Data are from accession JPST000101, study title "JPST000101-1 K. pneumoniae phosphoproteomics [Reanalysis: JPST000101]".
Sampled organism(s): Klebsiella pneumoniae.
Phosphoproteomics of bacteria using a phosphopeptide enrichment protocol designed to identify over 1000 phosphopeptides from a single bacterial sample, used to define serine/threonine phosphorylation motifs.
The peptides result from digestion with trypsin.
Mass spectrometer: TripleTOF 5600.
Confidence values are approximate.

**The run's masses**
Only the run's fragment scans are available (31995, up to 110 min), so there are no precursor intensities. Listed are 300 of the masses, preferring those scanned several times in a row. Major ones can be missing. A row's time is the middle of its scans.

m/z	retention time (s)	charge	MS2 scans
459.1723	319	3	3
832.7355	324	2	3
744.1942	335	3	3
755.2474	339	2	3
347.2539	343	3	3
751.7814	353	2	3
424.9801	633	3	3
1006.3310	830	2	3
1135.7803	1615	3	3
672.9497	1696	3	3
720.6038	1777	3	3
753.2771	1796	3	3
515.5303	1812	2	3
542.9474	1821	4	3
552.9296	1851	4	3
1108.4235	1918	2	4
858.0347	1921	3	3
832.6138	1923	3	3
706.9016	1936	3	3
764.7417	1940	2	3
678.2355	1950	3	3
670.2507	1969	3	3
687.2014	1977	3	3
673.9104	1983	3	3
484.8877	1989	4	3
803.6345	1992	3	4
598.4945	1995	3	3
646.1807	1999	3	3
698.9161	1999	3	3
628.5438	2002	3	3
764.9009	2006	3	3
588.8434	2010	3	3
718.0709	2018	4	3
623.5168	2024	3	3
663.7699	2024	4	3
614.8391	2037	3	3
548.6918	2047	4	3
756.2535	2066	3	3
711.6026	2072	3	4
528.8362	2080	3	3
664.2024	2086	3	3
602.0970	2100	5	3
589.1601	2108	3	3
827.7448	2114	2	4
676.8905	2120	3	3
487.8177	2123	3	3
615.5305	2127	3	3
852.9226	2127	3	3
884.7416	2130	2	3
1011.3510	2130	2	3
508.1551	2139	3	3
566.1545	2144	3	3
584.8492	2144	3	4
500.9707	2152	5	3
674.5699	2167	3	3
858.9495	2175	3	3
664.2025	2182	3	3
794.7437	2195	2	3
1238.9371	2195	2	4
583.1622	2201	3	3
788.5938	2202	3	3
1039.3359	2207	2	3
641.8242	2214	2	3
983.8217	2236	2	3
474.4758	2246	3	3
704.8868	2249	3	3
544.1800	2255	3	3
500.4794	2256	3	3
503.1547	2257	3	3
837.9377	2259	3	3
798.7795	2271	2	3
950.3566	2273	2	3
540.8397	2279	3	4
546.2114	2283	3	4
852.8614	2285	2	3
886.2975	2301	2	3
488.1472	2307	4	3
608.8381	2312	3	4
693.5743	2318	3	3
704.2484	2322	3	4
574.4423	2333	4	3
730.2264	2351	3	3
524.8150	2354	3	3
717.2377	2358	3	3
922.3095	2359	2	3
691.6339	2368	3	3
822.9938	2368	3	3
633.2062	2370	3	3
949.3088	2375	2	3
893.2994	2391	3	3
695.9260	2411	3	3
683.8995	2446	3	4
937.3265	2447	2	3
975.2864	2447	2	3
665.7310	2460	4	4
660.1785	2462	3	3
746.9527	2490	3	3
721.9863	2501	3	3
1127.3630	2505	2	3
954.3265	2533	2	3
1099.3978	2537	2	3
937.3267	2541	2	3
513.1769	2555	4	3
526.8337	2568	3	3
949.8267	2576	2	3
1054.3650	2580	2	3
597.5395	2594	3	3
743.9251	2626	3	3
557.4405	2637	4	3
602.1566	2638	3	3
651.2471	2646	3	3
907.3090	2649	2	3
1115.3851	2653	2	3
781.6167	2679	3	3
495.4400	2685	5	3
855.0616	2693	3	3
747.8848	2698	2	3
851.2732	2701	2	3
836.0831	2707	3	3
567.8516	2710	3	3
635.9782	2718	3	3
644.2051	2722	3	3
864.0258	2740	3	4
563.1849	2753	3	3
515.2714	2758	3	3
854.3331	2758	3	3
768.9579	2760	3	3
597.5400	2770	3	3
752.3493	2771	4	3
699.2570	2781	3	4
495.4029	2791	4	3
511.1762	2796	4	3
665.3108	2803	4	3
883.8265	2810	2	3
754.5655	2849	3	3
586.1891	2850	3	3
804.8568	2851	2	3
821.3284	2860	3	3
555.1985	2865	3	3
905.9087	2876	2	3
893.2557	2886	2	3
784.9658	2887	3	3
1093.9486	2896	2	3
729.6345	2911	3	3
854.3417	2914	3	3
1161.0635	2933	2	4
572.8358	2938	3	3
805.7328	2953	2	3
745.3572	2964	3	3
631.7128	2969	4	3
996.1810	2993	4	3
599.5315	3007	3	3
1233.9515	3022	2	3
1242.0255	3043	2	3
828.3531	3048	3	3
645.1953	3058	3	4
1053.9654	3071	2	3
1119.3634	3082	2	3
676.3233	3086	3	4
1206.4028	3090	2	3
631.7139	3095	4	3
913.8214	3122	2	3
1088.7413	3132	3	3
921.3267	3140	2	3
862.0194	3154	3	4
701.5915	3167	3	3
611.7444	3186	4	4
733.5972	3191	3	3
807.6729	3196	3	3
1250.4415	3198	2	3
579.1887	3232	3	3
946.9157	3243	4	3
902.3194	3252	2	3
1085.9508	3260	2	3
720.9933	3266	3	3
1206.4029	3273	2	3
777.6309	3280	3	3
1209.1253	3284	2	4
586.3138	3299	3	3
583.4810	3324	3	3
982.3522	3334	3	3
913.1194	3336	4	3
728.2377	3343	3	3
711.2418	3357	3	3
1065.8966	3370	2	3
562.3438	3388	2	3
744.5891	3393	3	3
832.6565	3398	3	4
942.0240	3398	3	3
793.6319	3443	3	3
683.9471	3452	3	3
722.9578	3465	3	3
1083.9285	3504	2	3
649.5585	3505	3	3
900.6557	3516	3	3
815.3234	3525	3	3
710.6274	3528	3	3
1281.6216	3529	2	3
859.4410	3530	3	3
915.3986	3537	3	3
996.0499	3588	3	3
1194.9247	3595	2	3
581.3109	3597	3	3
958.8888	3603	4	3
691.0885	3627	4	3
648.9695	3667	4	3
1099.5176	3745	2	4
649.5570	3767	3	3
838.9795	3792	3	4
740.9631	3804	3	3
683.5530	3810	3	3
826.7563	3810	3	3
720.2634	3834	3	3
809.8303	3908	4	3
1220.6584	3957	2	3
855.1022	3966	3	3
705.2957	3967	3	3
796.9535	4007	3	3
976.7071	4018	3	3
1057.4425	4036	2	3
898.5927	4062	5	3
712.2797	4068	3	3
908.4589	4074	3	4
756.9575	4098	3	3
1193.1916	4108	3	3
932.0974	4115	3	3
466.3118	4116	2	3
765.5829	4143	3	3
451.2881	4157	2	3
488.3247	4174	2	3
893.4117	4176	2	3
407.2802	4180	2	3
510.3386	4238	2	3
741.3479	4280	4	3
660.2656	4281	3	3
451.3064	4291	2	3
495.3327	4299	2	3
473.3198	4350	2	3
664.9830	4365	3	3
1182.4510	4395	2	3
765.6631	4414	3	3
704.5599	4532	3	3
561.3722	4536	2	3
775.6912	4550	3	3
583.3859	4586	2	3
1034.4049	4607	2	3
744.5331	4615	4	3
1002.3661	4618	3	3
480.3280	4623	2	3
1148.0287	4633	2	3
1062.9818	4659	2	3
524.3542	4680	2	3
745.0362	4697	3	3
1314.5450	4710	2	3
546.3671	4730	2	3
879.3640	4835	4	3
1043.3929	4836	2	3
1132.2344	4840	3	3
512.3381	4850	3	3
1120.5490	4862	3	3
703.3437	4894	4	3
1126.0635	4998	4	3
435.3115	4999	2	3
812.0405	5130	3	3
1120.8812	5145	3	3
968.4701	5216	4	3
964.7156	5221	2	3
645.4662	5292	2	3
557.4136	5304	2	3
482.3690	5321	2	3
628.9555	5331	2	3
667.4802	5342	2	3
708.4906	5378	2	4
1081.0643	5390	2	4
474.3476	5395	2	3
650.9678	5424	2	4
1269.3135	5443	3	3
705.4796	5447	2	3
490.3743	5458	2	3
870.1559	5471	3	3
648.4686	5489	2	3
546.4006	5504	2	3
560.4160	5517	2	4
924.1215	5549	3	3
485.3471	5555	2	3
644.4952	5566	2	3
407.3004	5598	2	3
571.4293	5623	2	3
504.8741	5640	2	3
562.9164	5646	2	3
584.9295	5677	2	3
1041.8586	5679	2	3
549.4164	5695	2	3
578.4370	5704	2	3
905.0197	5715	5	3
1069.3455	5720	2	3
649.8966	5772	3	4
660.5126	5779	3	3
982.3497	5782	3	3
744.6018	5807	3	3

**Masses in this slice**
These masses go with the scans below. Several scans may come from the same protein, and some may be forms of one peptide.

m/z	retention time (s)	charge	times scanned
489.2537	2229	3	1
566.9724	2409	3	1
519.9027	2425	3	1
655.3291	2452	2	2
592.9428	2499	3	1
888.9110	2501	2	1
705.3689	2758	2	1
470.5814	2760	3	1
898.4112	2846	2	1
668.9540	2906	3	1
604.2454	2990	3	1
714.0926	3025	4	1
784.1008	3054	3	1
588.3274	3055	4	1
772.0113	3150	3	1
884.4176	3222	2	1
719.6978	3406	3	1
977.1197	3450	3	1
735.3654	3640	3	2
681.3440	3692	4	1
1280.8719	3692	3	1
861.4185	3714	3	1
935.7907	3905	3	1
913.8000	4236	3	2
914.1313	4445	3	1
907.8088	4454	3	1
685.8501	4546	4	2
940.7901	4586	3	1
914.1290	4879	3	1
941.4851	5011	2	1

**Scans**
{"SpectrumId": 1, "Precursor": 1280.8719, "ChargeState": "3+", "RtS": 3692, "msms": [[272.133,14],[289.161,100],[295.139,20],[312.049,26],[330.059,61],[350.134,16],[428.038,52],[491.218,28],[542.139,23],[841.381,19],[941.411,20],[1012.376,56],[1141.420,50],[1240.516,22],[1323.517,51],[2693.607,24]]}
Leading candidate: GVGGDEDANMETIIYEGYGPGGTAVM(ox)VEC(gsh)LSDNR, probability 30% or GVGGDEDANM(ox)ETIIYEGYGPGGTAVMVEC(gsh)LSDNR, probability 10%
Too few site-determining ions to place the modification firmly.
Protein: Probable transcriptional regulatory protein KPN78578_23430 (KPN78578_23430, A6TB33), if the peptide is right
Fragment matches (best match):
- y2, 289.16
- y4, 491.22
- y6, 1012.38
- y7, 1141.42
- y2-NH3, 272.13
- y9-CH4SO, 1323.52
- YEG internal, 350.13

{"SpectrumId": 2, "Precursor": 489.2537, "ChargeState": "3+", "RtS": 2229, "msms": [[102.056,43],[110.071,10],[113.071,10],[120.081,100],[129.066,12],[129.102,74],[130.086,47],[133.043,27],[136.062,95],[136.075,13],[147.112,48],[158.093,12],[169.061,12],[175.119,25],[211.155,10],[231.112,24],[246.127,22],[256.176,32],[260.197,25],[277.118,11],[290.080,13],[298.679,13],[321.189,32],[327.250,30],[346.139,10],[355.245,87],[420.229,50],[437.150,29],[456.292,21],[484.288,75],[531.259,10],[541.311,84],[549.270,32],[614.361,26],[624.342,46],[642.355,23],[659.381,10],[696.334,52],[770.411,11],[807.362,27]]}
Leading candidate: RVVEGTQFEC(cam)LK, probability 99%
Protein: Large ribosomal subunit protein uL10 (rplJ, A6TGN8)
Fragment matches:
- y1, 147.11
- y2, 260.20
- y3, 420.23
- y4, 549.27
- y5, 696.33
- b2, 256.18
- b3, 355.25
- b4, 484.29
- b5, 541.31
- b6, 642.36
- b7, 770.41
- y1-H2O, 129.10
- y1-NH3, 130.09
- y4-H2O, 531.26
- y6-NH3, 807.36
- b2-NH3++, 120.08
- b6-H2O, 624.34
- a3, 327.25
- a4, 456.29
- a6, 614.36
- FE internal, 277.12
- EC(cam) internal, 290.08
- FEC(cam) internal, 437.15
- E immonium, 102.06
- C(cam) immonium, 133.04

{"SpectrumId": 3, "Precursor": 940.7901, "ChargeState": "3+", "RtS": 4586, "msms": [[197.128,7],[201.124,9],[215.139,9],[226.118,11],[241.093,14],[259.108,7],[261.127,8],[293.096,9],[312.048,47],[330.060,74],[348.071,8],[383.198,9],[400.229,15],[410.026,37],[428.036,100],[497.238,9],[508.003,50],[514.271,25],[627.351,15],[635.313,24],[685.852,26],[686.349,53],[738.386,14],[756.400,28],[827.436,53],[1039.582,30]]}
Leading candidate: NGSY(ph)PSGHTSIGWATALVLAEINPQR picked at isotope +1, probability 25% or NGSYPS(ph)GHTSIGWATALVLAEINPQR picked at isotope +1, probability 25% or NGSYPSGHTS(ph)IGWATALVLAEINPQR picked at isotope +1, probability 15% or NGS(ph)YPSGHTSIGWATALVLAEINPQR picked at isotope +1, probability 10%
Too few site-determining ions to place the modification firmly.
Protein: Acid phosphatase (phoC, A6T7R8), if the peptide is right
Fragment matches (best match):
- y3, 400.23
- y4, 514.27
- y5, 627.35
- y6, 756.40
- y7, 827.44
- y9, 1039.58
- b3, 259.11
- y3-NH3, 383.20
- y4-NH3, 497.24
- y6-H2O, 738.39
- b3-H2O, 241.09

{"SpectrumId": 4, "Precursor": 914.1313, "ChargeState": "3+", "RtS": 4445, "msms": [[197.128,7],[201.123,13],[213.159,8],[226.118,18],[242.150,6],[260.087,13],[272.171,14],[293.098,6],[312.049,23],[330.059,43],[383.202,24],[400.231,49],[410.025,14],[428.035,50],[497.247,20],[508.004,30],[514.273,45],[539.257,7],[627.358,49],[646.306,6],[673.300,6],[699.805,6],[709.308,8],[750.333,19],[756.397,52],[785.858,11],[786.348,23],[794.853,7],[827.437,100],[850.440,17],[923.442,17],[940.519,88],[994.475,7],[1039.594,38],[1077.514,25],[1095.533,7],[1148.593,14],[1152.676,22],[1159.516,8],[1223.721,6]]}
Leading candidate: N(deam)GSYPSGHTSIGWATALVLAEINPQR, probability 85%
Protein: Acid phosphatase (phoC, A6T7R8)
Fragment matches:
- y3, 400.23
- y4, 514.27
- y5, 627.36
- y6, 756.40
- y7, 827.44
- y8, 940.52
- y9, 1039.59
- y10, 1152.68
- y11, 1223.72
- b3, 260.09
- b12, 1159.52
- b13++, 673.30
- b16++, 794.85
- y3-NH3, 383.20
- y4-NH3, 497.25
- b14-H2O++, 699.81
- b15-H2O++, 750.33
- b16-H2O++, 785.86
- b16-NH3++, 786.35
- SI internal, 201.12
- LV internal, 213.16
- PQ internal, 226.12

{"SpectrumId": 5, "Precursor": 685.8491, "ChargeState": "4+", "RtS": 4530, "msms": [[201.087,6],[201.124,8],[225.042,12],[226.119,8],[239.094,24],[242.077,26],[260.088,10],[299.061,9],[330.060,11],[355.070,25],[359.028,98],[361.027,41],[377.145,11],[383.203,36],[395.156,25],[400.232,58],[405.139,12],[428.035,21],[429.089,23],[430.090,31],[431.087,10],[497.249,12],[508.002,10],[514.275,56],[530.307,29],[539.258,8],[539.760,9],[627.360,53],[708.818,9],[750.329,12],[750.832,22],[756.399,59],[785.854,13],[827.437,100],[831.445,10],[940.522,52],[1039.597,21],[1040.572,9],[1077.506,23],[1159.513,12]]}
The same neutral mass as scan 4, at another charge. Recurring here: that scan's b12, y3, y4, y5, y6, y7, y8 and y9.
Leading candidate: N(deam)GSYPSGHTSIGWATALVLAEINPQR, probability 85%
Protein: Acid phosphatase (phoC, A6T7R8)
Fragment matches:
- y3, 400.23
- y4, 514.28
- y5, 627.36
- y6, 756.40
- y7, 827.44
- y8, 940.52
- y9, 1039.60
- b3, 260.09
- b12, 1159.51
- b14++, 708.82
- y3-NH3, 383.20
- y4-NH3, 497.25
- b3-H2O, 242.08
- b4-H2O, 405.14
- b15-H2O++, 750.33
- b15-NH3++, 750.83
- b16-H2O++, 785.85
- AE internal, 201.09
- SI internal, 201.12
- PQ internal, 226.12

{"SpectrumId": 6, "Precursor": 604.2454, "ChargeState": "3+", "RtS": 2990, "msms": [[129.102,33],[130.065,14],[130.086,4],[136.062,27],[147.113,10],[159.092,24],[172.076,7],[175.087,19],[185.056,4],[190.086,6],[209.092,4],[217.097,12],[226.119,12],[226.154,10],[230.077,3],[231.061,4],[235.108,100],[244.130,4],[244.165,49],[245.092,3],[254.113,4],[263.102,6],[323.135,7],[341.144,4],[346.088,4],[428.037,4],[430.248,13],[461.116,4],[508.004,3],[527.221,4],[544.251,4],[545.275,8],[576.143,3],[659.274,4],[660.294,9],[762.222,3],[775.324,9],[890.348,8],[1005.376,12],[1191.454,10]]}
Leading candidate: DFNDKWDDDDDWPK, probability 99%
Protein: UPF0370 protein B5L96_12860 (B5L96_12860, A0A0J4RGC7)
Fragment matches:
- y1, 147.11
- y2, 244.17
- y3, 430.25
- y4, 545.28
- y5, 660.29
- y6, 775.32
- y7, 890.35
- y8, 1005.38
- y9, 1191.45
- b2, 263.10
- y1-H2O, 129.10
- y1-NH3, 130.09
- y2-H2O, 226.15
- b2-H2O, 245.09
- a2, 235.11
- ND internal, 230.08
- DD internal, 231.06
- DK internal, 244.13
- DDD internal, 346.09
- DDDD internal, 461.12
- NDKW internal, 544.25
- W immonium, 159.09

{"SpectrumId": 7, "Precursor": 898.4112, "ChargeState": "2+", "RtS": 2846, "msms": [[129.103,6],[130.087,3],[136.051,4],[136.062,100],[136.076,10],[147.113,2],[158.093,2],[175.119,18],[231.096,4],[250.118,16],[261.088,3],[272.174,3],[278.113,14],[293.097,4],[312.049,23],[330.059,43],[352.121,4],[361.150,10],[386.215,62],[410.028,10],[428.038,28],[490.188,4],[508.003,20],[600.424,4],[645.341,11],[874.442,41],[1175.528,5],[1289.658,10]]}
Leading candidate: NYTEIEGDPLYDPNR, probability 90%
Protein: GPH family transporter (yicJ_5, A0A378CEZ6)
Fragment matches:
- y1, 175.12
- y3, 386.22
- y7, 874.44
- y10, 1175.53
- b2, 278.11
- y1-NH3, 158.09
- b2-NH3, 261.09
- b3-H2O, 361.15
- a2, 250.12
- Y immonium, 136.08

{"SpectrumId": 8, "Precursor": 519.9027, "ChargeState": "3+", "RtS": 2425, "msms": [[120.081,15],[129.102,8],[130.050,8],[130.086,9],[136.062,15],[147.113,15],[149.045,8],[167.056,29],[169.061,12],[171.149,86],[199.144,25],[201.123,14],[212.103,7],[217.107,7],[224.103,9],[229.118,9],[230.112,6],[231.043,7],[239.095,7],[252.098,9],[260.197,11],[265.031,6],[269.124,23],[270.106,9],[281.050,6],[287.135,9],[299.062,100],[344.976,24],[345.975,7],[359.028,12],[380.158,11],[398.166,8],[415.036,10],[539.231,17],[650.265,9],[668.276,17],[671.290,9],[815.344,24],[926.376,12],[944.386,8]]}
Leading candidate: VVEGTQFEC(gsh)LK, probability 85%
Protein: Large ribosomal subunit protein uL10 (rplJ, A6TGN8)
Fragment matches:
- y1, 147.11
- y2, 260.20
- y3, 668.28
- y5, 944.39
- b2, 199.14
- y1-H2O, 129.10
- y1-NH3, 130.09
- y3-H2O, 650.27
- y5-H2O, 926.38
- a2, 171.15
- GTQ-H2O internal, 269.12
- GTQ internal, 287.14
- F immonium, 120.08

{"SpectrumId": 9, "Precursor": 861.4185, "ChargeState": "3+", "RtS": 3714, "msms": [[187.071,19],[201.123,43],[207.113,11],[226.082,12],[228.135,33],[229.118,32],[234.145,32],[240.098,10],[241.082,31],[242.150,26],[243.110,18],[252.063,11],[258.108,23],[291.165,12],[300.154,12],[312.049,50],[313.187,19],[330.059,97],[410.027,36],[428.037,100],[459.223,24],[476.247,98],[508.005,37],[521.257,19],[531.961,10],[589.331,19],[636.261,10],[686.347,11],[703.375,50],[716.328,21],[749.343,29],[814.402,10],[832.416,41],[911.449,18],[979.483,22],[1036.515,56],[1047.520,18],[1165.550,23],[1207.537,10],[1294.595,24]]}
Leading candidate: FSSQGEIVQALQEEGFENINQSK, probability 99%
Protein: Arginine repressor (argR, A6TEQ4)
Fragment matches:
- y2, 234.15
- y4, 476.25
- y5, 589.33
- y6, 703.38
- y7, 832.42
- y8, 979.48
- y9, 1036.52
- y10, 1165.55
- y11, 1294.60
- b6, 636.26
- b7, 749.34
- b10, 1047.52
- y4-NH3, 459.22
- y6-NH3, 686.35
- y7-H2O, 814.40
- a2, 207.11
- GE internal, 187.07
- VQ internal, 228.14
- QE-H2O internal, 240.10
- LQ internal, 242.15
- NQ internal, 243.11
- QE internal, 258.11
- GEI internal, 300.15
- QAL internal, 313.19

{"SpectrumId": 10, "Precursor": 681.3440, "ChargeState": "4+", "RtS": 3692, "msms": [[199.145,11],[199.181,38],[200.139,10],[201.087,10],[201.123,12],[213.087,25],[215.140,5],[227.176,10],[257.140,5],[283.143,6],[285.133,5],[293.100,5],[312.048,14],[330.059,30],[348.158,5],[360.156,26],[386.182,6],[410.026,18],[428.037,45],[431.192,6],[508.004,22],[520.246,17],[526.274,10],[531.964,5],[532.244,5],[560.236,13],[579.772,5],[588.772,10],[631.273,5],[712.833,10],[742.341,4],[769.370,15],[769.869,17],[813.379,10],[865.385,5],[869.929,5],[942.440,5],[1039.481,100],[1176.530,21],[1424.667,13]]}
Leading candidate: IIPDFAEAGASIITFHPEASEHVDR, probability 90%
Protein: Ribulose-phosphate 3-epimerase (rpe, A0AB74QL09)
Fragment matches:
- y4, 526.27
- y6, 742.34
- y7, 813.38
- y8, 942.44
- y9, 1039.48
- y9++, 520.25
- y10, 1176.53
- y10++, 588.77
- y12, 1424.67
- y12++, 712.83
- y13++, 769.37
- b2, 227.18
- y10-H2O++, 579.77
- a2, 199.18
- AE internal, 201.09
- SI internal, 201.12
- PD internal, 213.09
- IT internal, 215.14
- FH-CO internal, 257.14
- FH internal, 285.13
- FAE internal, 348.16
- PDF internal, 360.16
- TFH internal, 386.18
- PDFA internal, 431.19
- PDFAE internal, 560.24
- PDFAEA internal, 631.27
- y13++ isotope, 769.87

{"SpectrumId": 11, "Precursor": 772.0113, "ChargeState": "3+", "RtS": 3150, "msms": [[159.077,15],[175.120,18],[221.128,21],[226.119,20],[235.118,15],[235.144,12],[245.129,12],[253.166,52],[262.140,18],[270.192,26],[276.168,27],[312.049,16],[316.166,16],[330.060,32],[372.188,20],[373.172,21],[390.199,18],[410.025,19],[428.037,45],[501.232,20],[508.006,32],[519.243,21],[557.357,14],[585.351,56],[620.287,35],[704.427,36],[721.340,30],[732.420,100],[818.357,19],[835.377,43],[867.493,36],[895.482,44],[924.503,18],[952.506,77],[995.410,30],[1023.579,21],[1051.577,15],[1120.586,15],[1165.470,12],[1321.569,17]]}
Leading candidate: IRPFAFYGVS(ph)TC(cam)NTTEQDK, probability 85% or IRPFAFYGVST(ph)C(cam)NTTEQDK, probability 10%
Too few site-determining ions to place the modification firmly.
Protein: Acid phosphatase (phoC, A6T7R8)
Fragment matches (best match):
- y2, 262.14
- y3, 390.20
- y4, 519.24
- y5, 620.29
- y6, 721.34
- y7, 835.38
- y8, 995.41
- b2, 270.19
- b5, 585.35
- b6, 732.42
- b7, 895.48
- b8, 952.51
- b9, 1051.58
- y3-H2O, 372.19
- y3-NH3, 373.17
- y4-H2O, 501.23
- y7-NH3, 818.36
- y10-H3PO4, 1165.47
- y12-H3PO4, 1321.57
- b2-NH3, 253.17
- b3-H2O++, 175.12
- b10-H3PO4, 1120.59
- a5, 557.36
- a6, 704.43
- a7, 867.49
- a8, 924.50
- a9, 1023.58
- PF internal, 245.13
- PFA internal, 316.17

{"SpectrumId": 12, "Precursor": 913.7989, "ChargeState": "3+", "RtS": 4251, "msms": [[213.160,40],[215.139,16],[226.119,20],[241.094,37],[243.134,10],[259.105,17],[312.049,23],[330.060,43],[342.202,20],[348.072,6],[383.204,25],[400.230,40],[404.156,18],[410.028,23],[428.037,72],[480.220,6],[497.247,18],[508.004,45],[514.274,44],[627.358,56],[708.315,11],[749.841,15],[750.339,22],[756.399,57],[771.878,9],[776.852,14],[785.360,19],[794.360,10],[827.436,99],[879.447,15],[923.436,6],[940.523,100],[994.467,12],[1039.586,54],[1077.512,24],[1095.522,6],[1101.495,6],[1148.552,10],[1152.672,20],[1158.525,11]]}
Against scan 5, this peptide measures about 0.99 Da lighter. Recurring here: scan 5's y3, y4, y5, y6, y7, y8 and y9. Shifted by that mass, divided by the ion's charge: that scan's b12 to 1158.53, b14++ to 708.32.
Leading candidate: NGSYPSGHTSIGWATALVLAEINPQR, probability 90%
Protein: Acid phosphatase (phoC, A6T7R8)
Fragment matches:
- y3, 400.23
- y4, 514.27
- y5, 627.36
- y6, 756.40
- y7, 827.44
- y8, 940.52
- y9, 1039.59
- y10, 1152.67
- b3, 259.11
- b11, 1101.50
- b12, 1158.53
- b14++, 708.32
- b16++, 794.36
- y3-NH3, 383.20
- y4-NH3, 497.25
- b3-H2O, 241.09
- b4-H2O, 404.16
- b15-H2O++, 749.84
- b15-NH3++, 750.34
- b16-H2O++, 785.36
- LV internal, 213.16
- EI-CO internal, 215.14
- PQ internal, 226.12
- EI internal, 243.13
- PSGHT internal, 480.22

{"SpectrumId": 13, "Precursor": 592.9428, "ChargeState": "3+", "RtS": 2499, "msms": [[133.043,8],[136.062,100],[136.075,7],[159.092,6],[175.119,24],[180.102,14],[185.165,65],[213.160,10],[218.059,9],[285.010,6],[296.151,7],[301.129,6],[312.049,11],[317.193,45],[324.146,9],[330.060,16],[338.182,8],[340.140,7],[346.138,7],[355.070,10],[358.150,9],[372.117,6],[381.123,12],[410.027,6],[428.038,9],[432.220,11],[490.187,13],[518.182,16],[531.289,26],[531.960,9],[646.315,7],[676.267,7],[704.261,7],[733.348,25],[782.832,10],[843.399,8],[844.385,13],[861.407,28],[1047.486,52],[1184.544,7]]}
Leading candidate: VIC(cam)GYHWQSDVDAAR, probability 99%
Protein: Acid phosphatase (phoC, A6T7R8)
Fragment matches:
- y1, 175.12
- y3, 317.19
- y4, 432.22
- y5, 531.29
- y6, 646.32
- y7, 733.35
- y8, 861.41
- y9, 1047.49
- y10, 1184.54
- y13++, 782.83
- b2, 213.16
- y8-H2O, 843.40
- y8-NH3, 844.39
- a2, 185.17
- C(cam)G internal, 218.06
- HW-CO internal, 296.15
- YH internal, 301.13
- HW internal, 324.15
- GYH internal, 358.15
- C(cam)GY internal, 381.12
- C(cam)GYH internal, 518.18
- C(cam) immonium, 133.04
- Y immonium, 136.08
- W immonium, 159.09

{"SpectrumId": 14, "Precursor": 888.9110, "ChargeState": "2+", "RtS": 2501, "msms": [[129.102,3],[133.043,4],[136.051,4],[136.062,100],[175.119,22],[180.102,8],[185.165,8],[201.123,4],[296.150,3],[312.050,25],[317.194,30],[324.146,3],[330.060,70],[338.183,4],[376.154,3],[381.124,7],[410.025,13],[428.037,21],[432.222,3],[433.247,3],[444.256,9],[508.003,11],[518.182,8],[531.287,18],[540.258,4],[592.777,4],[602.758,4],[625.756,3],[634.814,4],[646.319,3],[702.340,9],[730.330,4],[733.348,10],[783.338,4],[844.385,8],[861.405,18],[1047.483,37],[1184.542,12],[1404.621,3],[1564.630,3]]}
The same neutral mass as scan 13, in a different charge state and at about the same time. The peaks in common include that scan's y3, y4, y5, y6, y7, y8, y9 and y10.
Leading candidate: VIC(cam)GYHWQSDVDAAR, probability 99%
Protein: Acid phosphatase (phoC, A6T7R8)
Fragment matches:
- y1, 175.12
- y3, 317.19
- y4, 432.22
- y5, 531.29
- y6, 646.32
- y7, 733.35
- y8, 861.41
- y9, 1047.48
- y10, 1184.54
- y10++, 592.78
- y12, 1404.62
- y13, 1564.63
- b6, 730.33
- y8-NH3, 844.39
- a2, 185.17
- a6, 702.34
- C(cam)GY internal, 381.12
- C(cam)GYH internal, 518.18
- C(cam) immonium, 133.04

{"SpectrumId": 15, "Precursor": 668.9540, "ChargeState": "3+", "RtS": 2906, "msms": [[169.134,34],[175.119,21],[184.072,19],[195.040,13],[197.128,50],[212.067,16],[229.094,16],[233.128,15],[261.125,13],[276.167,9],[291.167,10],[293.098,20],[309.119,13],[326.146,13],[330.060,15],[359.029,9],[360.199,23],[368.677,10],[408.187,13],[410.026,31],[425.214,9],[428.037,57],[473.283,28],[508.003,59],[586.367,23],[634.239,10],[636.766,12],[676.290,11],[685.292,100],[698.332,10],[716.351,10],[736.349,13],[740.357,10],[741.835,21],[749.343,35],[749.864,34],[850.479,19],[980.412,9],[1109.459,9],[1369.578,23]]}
Leading candidate: ANTRIGT(ph)GT(ph)NQEEIGQR, probability 45% or ANT(ph)RIGTGT(ph)NQEEIGQR, probability 25% or ANT(ph)RIGT(ph)GTNQEEIGQR, probability 15%
Too few site-determining ions to place the modification firmly.
Protein: Uncharacterized protein (NCTC9601_06879, A0A2X3HGN1)
Fragment matches (best match):
- y1, 175.12
- y3, 360.20
- y4, 473.28
- y12-H3PO4++, 676.29

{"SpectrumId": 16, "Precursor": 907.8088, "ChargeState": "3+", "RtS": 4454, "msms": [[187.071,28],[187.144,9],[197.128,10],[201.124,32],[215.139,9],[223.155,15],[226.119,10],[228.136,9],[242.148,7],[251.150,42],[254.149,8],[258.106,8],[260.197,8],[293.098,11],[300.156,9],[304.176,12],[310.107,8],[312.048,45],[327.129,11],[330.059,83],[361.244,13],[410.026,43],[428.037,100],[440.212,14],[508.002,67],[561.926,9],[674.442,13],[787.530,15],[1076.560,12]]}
Leading candidate: GEISAIQEVERDYGC(cam)QVISIITLK, probability 90%
Protein: Orotate phosphoribosyltransferase (pyrE_1, A0A377TGQ1)
Fragment matches:
- y2, 260.20
- y3, 361.24
- y6, 674.44
- y7, 787.53
- b2, 187.07
- b3, 300.16
- b5-H2O, 440.21

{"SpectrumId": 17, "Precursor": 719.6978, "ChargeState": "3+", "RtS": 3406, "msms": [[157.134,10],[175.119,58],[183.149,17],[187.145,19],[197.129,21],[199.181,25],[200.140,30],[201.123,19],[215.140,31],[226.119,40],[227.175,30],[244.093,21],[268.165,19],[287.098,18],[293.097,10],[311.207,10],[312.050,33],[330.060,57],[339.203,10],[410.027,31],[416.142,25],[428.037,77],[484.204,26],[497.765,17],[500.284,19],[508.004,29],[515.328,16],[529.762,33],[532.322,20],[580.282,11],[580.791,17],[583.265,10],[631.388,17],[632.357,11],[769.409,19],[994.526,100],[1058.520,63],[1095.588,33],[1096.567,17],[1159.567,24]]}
Leading candidate: DGNELLAATITPQHLM(ox)FNR, probability 90%
Protein: Dihydroorotase (pyrC, A6T7D6)
Fragment matches:
- y1, 175.12
- y4, 583.27
- y8, 1058.52
- y8++, 529.76
- y9, 1159.57
- y9++, 580.28
- b3, 287.10
- b4, 416.14
- y6-CH4SO, 769.41
- y8-CH4SO, 994.53
- y8-CH4SO++, 497.77

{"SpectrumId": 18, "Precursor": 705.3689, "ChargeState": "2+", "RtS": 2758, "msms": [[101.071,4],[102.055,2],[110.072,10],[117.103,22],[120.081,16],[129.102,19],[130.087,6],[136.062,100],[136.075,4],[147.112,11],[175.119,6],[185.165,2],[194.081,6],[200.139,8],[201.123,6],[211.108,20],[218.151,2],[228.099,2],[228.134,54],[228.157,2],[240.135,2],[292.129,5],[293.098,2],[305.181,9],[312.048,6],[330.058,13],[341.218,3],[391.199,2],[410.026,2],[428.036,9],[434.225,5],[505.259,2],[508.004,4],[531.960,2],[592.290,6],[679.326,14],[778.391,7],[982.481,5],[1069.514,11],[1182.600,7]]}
Leading candidate: VQLSGFVSSAESAK, probability 99%
Protein: Osmotically-inducible protein Y (IE986_25400, A0A927DFJ6)
Fragment matches:
- y1, 147.11
- y2, 218.15
- y3, 305.18
- y4, 434.23
- y5, 505.26
- y6, 592.29
- y7, 679.33
- y8, 778.39
- y10, 982.48
- y11, 1069.51
- y12, 1182.60
- b2, 228.13
- b3, 341.22
- y1-H2O, 129.10
- y1-NH3, 130.09
- y2-NH3, 201.12
- b2-NH3, 211.11
- a2, 200.14
- SGF internal, 292.13
- SGFV internal, 391.20
- Q immonium, 101.07
- E immonium, 102.06
- F immonium, 120.08

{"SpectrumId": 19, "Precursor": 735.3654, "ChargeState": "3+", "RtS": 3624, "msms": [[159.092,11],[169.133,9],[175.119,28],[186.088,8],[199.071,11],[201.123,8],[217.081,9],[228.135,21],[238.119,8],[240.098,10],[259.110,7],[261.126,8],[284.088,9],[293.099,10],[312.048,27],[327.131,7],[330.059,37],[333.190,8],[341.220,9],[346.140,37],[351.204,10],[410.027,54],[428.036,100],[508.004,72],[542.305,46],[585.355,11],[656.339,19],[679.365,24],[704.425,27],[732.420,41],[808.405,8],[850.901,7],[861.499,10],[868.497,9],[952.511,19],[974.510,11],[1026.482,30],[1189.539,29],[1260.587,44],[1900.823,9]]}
Leading candidate: DTFVGPTLIAYSMEHPGAAAR, probability 90%
Protein: Large ribosomal subunit protein uL10 (rplJ, A6TGN8)
Fragment matches:
- y1, 175.12
- y6, 542.31
- y7, 679.37
- y8, 808.41
- y10, 1026.48
- y11, 1189.54
- y12, 1260.59
- b2, 217.08
- b2-H2O, 199.07
- b3-H2O, 346.14

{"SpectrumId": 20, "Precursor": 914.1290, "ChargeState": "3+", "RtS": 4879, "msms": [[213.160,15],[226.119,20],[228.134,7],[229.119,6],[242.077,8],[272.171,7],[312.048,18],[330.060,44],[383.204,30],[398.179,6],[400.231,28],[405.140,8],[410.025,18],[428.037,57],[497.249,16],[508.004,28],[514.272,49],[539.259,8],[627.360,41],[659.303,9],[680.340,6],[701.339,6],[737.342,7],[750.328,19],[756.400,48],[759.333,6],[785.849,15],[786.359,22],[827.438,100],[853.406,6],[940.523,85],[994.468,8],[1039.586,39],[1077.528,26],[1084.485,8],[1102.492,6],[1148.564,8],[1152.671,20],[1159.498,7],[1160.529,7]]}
The same neutral mass as scan 5, at another charge, but 6 min later. The peaks in common include scan 5's b12, y3, y4, y5, y6, y7, y8 and y9.
Leading candidate: N(deam)GSYPSGHTSIGWATALVLAEINPQR, probability 85%
Protein: Acid phosphatase (phoC, A6T7R8)
Fragment matches:
- y3, 400.23
- y4, 514.27
- y5, 627.36
- y6, 756.40
- y7, 827.44
- y8, 940.52
- y9, 1039.59
- y10, 1152.67
- b11, 1102.49
- b12, 1159.50
- b15++, 759.33
- y3-NH3, 383.20
- y4-NH3, 497.25
- b3-H2O, 242.08
- b4-H2O, 405.14
- b11-H2O, 1084.49
- b15-H2O++, 750.33
- b16-H2O++, 785.85
- LV internal, 213.16
- PQ internal, 226.12
- IN internal, 228.13

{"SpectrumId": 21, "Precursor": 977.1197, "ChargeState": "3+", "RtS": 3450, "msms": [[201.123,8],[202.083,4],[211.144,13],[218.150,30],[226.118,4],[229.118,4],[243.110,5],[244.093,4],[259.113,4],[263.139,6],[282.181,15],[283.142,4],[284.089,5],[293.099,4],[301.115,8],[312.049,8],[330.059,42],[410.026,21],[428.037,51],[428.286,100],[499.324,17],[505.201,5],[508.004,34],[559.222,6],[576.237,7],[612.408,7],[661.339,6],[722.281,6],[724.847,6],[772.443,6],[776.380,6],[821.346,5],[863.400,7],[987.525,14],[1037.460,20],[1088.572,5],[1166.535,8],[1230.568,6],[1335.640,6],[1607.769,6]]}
Leading candidate: GANFDAYAGQDIVSNASC(cam)TTNC(cam)LAPLAK, probability 90%
Protein: Glyceraldehyde-3-phosphate dehydrogenase (gap, P24164)
Fragment matches:
- y2, 218.15
- y4, 428.29
- y5, 499.32
- y6, 612.41
- y7, 772.44
- y9, 987.53
- y10, 1088.57
- y12, 1335.64
- y15, 1607.77
- b3, 243.11
- b5, 505.20
- b6, 576.24
- y2-NH3, 201.12
- b6-NH3, 559.22
- b7-NH3, 722.28
- SN internal, 202.08
- PL internal, 211.14
- DI internal, 229.12
- QD internal, 244.09
- LAP internal, 282.18
- GQD internal, 301.12

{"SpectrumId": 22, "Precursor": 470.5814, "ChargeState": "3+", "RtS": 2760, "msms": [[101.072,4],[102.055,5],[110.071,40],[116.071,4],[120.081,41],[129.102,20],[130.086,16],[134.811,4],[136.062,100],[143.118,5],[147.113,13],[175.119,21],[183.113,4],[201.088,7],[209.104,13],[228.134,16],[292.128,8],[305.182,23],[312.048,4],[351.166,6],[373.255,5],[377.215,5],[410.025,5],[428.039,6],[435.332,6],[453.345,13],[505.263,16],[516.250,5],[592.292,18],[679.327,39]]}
Same neutral mass as scan 18, in a different charge state and at about the same time. Shared peaks include that scan's b2, y1, y3, y5, y6 and y7.
Leading candidate: VQLSGFVSSAESAK, probability 90%
Protein: Osmotically-inducible protein Y (IE986_25400, A0A927DFJ6)
Fragment matches:
- y1, 147.11
- y3, 305.18
- y5, 505.26
- y6, 592.29
- y7, 679.33
- b2, 228.13
- y1-H2O, 129.10
- y1-NH3, 130.09
- y4-NH3++, 209.10
- AE internal, 201.09
- SGF internal, 292.13
- Q immonium, 101.07
- E immonium, 102.06
- F immonium, 120.08

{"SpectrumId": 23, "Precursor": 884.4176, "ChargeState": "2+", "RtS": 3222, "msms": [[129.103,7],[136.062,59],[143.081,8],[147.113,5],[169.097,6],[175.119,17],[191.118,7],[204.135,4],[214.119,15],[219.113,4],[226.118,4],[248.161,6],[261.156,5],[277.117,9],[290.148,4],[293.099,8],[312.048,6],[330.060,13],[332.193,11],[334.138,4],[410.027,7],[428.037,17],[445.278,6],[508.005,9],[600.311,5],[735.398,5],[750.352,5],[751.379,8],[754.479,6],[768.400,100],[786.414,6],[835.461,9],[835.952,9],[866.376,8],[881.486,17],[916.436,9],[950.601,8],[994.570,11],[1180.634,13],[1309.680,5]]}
Leading candidate: AAAFEGELIPAS(ph)QIDR, probability 99%
Protein: Large ribosomal subunit protein uL10 (rplJ, A6TGN8)
Fragment matches:
- y1, 175.12
- y2, 290.15
- y7, 866.38
- b2, 143.08
- b3, 214.12
- y5-H3PO4, 600.31
- y7-H3PO4, 768.40
- y8-H3PO4, 881.49
- y9-H3PO4, 994.57
- y11-H3PO4, 1180.63
- y12-H3PO4, 1309.68
- PA internal, 169.10
- AF-CO internal, 191.12
- AF internal, 219.11
- FE internal, 277.12
- FEG internal, 334.14

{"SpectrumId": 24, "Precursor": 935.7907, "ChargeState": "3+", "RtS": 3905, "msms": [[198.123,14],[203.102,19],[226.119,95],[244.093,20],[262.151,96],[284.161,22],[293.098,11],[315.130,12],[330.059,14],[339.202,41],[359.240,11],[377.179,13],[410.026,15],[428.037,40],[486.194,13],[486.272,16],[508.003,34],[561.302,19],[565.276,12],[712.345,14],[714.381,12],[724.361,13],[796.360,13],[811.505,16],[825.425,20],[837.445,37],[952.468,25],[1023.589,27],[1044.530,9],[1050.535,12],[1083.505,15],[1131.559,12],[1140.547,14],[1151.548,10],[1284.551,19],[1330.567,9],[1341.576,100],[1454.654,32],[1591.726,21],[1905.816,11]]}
Leading candidate: TTVPQIFIDAQHIGGC(cam)DDLYALDSR, probability 99%
Protein: Protein-export protein SecB (secB, A0A5C2LHQ7)
Fragment matches:
- y2, 262.15
- y3, 377.18
- y5, 561.30
- y6, 724.36
- y7, 837.45
- y8, 952.47
- y11, 1284.55
- y12, 1341.58
- y13, 1454.65
- y14, 1591.73
- y14++, 796.36
- y17, 1905.82
- y19++, 1083.51
- b2, 203.10
- b3-H2O, 284.16
- PQ-CO internal, 198.12
- PQ internal, 226.12
- DAQ internal, 315.13
- PQI internal, 339.20
- PQIF internal, 486.27
- PQIFID internal, 714.38

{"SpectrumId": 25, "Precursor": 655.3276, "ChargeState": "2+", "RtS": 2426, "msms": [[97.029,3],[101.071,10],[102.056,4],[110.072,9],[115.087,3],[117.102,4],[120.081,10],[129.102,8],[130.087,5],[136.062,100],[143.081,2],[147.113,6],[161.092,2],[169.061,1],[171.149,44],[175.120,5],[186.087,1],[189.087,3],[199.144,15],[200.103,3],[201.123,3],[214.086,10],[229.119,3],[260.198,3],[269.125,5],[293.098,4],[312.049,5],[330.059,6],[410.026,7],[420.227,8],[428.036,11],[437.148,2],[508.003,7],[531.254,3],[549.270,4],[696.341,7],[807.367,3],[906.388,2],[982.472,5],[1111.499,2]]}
Relative to scan 2, this peptide measures about 156.10 Da lighter. Shared peaks include scan 2's y1, y2, y3, y4 and y5. Shifted by that mass: scan 2's b3 to 199.14 (b2 here).
Leading candidate: VVEGTQFEC(cam)LK, probability 99%
Protein: Large ribosomal subunit protein uL10 (rplJ, A6TGN8)
Fragment matches:
- y1, 147.11
- y2, 260.20
- y3, 420.23
- y4, 549.27
- y5, 696.34
- y8, 982.47
- y9, 1111.50
- b2, 199.14
- y1-H2O, 129.10
- y1-NH3, 130.09
- y4-H2O, 531.25
- y6-NH3, 807.37
- a2, 171.15
- FEC(cam) internal, 437.15
- Q immonium, 101.07
- E immonium, 102.06
- F immonium, 120.08

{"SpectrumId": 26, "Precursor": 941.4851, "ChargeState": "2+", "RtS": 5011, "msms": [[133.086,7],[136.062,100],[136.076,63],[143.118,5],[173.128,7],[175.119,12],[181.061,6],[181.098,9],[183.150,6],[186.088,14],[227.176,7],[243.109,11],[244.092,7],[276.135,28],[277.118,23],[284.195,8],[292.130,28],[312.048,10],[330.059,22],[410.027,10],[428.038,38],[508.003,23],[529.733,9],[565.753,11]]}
Leading candidate: unknown

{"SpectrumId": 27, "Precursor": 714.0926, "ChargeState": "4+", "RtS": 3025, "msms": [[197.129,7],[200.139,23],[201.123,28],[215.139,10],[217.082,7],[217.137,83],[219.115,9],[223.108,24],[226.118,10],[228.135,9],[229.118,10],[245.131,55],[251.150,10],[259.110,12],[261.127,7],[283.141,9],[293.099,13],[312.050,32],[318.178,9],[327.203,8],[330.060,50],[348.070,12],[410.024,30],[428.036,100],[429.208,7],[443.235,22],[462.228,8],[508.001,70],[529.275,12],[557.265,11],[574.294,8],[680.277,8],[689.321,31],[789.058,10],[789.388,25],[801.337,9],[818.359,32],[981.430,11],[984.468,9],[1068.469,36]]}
Leading candidate: MILTDGKPTVDDDTGLISYEDQQGNK, probability 90%
Protein: Lipoprotein ygdR (ygdR_2, A0A2X3IJR0)
Fragment matches:
- y3, 318.18
- y6, 689.32
- y7, 818.36
- y8, 981.43
- y9, 1068.47
- b2, 245.13
- b5, 574.29
- y4-NH3, 429.21
- y5-NH3, 557.27
- y7-NH3, 801.34
- a2, 217.14
- KPT internal, 327.20

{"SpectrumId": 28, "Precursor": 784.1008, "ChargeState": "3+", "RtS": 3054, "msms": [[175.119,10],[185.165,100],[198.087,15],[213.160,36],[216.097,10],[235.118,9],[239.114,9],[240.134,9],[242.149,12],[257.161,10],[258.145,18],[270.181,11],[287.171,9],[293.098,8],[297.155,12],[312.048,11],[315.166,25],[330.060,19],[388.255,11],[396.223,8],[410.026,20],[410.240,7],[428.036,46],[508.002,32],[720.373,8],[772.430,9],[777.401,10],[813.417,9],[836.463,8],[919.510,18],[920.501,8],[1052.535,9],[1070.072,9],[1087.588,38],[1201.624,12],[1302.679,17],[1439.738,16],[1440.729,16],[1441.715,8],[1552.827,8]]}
Leading candidate: IVGSAVVATLHTNPAFQQQLQK, probability 90%
Protein: Acid phosphatase (phoC, A6T7R8)
Fragment matches:
- y3, 388.26
- y6, 772.43
- y9, 1087.59
- y10, 1201.62
- y11, 1302.68
- y12, 1439.74
- y12++, 720.37
- y13, 1552.83
- b2, 213.16
- b3, 270.18
- y2-H2O, 257.16
- y2-NH3, 258.15
- b5-H2O, 410.24
- a2, 185.17
- TN-H2O internal, 198.09
- TN internal, 216.10
- HT internal, 239.11
- QL internal, 242.15
- VGSA internal, 315.17

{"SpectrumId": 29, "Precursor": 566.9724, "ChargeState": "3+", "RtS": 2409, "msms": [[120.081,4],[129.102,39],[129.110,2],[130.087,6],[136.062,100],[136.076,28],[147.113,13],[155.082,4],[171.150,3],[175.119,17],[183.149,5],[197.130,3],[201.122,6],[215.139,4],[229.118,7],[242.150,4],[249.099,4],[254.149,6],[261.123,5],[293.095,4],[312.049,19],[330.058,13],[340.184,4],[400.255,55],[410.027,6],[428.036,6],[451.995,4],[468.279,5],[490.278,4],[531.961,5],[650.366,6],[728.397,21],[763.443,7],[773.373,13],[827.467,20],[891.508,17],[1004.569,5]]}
Leading candidate: KPLEPYVVEEDPGVK, probability 90%
Protein: Transaldolase (talA_2, A0A377Y9G1)
Fragment matches:
- y1, 147.11
- y4, 400.26
- y7, 773.37
- b4, 468.28
- b6, 728.40
- b7, 827.47
- y1-H2O, 129.10
- y1-NH3, 130.09
- PGV internal, 254.15
- PLE internal, 340.18
- Y immonium, 136.08

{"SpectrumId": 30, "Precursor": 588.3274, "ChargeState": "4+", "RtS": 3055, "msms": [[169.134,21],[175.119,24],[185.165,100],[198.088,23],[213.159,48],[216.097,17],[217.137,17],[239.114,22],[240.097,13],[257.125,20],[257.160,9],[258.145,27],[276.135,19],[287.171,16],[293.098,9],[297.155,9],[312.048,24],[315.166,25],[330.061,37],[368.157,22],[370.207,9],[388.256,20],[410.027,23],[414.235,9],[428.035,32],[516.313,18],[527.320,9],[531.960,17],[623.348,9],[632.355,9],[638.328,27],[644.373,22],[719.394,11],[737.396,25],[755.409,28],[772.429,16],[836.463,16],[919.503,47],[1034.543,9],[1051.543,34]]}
The same neutral mass as scan 28, at another charge and at about the same time. Recurring here: scan 28's b2, y3 and y6.
Leading candidate: IVGSAVVATLHTNPAFQQQLQK, probability 90%
Protein: Acid phosphatase (phoC, A6T7R8)
Fragment matches:
- y3, 388.26
- y4, 516.31
- y5, 644.37
- y6, 772.43
- y7, 919.50
- b2, 213.16
- b6, 527.32
- b13++, 632.36
- y2-H2O, 257.16
- y2-NH3, 258.15
- y6-NH3, 755.41
- b13-H2O++, 623.35
- a2, 185.17
- GSA-H2O internal, 198.09
- GSA internal, 216.10
- VGSA internal, 315.17
- QQL internal, 370.21

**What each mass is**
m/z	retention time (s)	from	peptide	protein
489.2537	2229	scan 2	RVVEGTQFEC(cam)LK	rplJ
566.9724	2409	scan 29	KPLEPYVVEEDPGVK	Transaldolase (A0A377Y9G1)
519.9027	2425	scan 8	VVEGTQFEC(gsh)LK	rplJ
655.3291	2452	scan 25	VVEGTQFEC(cam)LK	rplJ
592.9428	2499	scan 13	VIC(cam)GYHWQSDVDAAR	phoC
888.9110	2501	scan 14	VIC(cam)GYHWQSDVDAAR	phoC
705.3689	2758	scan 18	VQLSGFVSSAESAK	Osmotically-inducible protein Y (A0A927DFJ6)
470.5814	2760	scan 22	VQLSGFVSSAESAK	Osmotically-inducible protein Y (A0A927DFJ6)
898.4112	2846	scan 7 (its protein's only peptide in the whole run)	NYTEIEGDPLYDPNR	GPH family transporter (A0A378CEZ6) (rests on one peptide)
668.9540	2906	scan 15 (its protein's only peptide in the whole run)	ANTRIGT(ph)GT(ph)NQEEIGQR (site uncertain)	Uncharacterized protein (A0A2X3HGN1) (rests on one peptide)
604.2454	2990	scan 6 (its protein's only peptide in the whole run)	DFNDKWDDDDDWPK	UPF0370 protein B5L96_12860 (A0A0J4RGC7) (rests on one peptide)
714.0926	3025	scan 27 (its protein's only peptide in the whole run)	MILTDGKPTVDDDTGLISYEDQQGNK	Lipoprotein ygdR (A0A2X3IJR0) (rests on one peptide)
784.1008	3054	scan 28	IVGSAVVATLHTNPAFQQQLQK	phoC
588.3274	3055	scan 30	IVGSAVVATLHTNPAFQQQLQK	phoC
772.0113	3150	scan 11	IRPFAFYGVS(ph)TC(cam)NTTEQDK (site uncertain)	phoC
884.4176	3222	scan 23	AAAFEGELIPAS(ph)QIDR	rplJ
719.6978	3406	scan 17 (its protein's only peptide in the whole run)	DGNELLAATITPQHLM(ox)FNR	pyrC (rests on one peptide)
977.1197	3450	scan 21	GANFDAYAGQDIVSNASC(cam)TTNC(cam)LAPLAK	gap
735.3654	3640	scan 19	DTFVGPTLIAYSMEHPGAAAR	rplJ
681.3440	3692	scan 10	IIPDFAEAGASIITFHPEASEHVDR	rpe
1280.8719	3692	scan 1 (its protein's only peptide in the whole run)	GVGGDEDANMETIIYEGYGPGGTAVM(ox)VEC(gsh)LSDNR (only a guess)	KPN78578_23430, if the peptide is right (rests on one peptide)
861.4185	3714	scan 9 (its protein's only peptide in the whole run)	FSSQGEIVQALQEEGFENINQSK	argR (rests on one peptide)
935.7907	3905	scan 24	TTVPQIFIDAQHIGGC(cam)DDLYALDSR	secB
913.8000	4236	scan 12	NGSYPSGHTSIGWATALVLAEINPQR	phoC
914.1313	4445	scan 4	N(deam)GSYPSGHTSIGWATALVLAEINPQR	phoC
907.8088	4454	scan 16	GEISAIQEVERDYGC(cam)QVISIITLK	Orotate phosphoribosyltransferase (A0A377TGQ1)
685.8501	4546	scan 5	N(deam)GSYPSGHTSIGWATALVLAEINPQR	phoC
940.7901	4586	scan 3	NGSY(ph)PSGHTSIGWATALVLAEINPQR picked at isotope +1 (only a guess)	phoC, if the peptide is right
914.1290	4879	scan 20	N(deam)GSYPSGHTSIGWATALVLAEINPQR	phoC
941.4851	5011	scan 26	unassigned	-

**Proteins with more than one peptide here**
- Scans 2, 8, 19, 23 and 25: 4 peptides of Large ribosomal subunit protein uL10 (rplJ, A6TGN8). These scans cover residues 62-94 and 110-125 of its 165 residues.
- Scans 4, 5, 11, 12, 13, 14, 20, 28 and 30: 4 peptides of Acid phosphatase (phoC, A6T7R8). These scans cover residues 139-157, 161-186 and 202-238 of its 248 residues. Scan 3 may belong here too.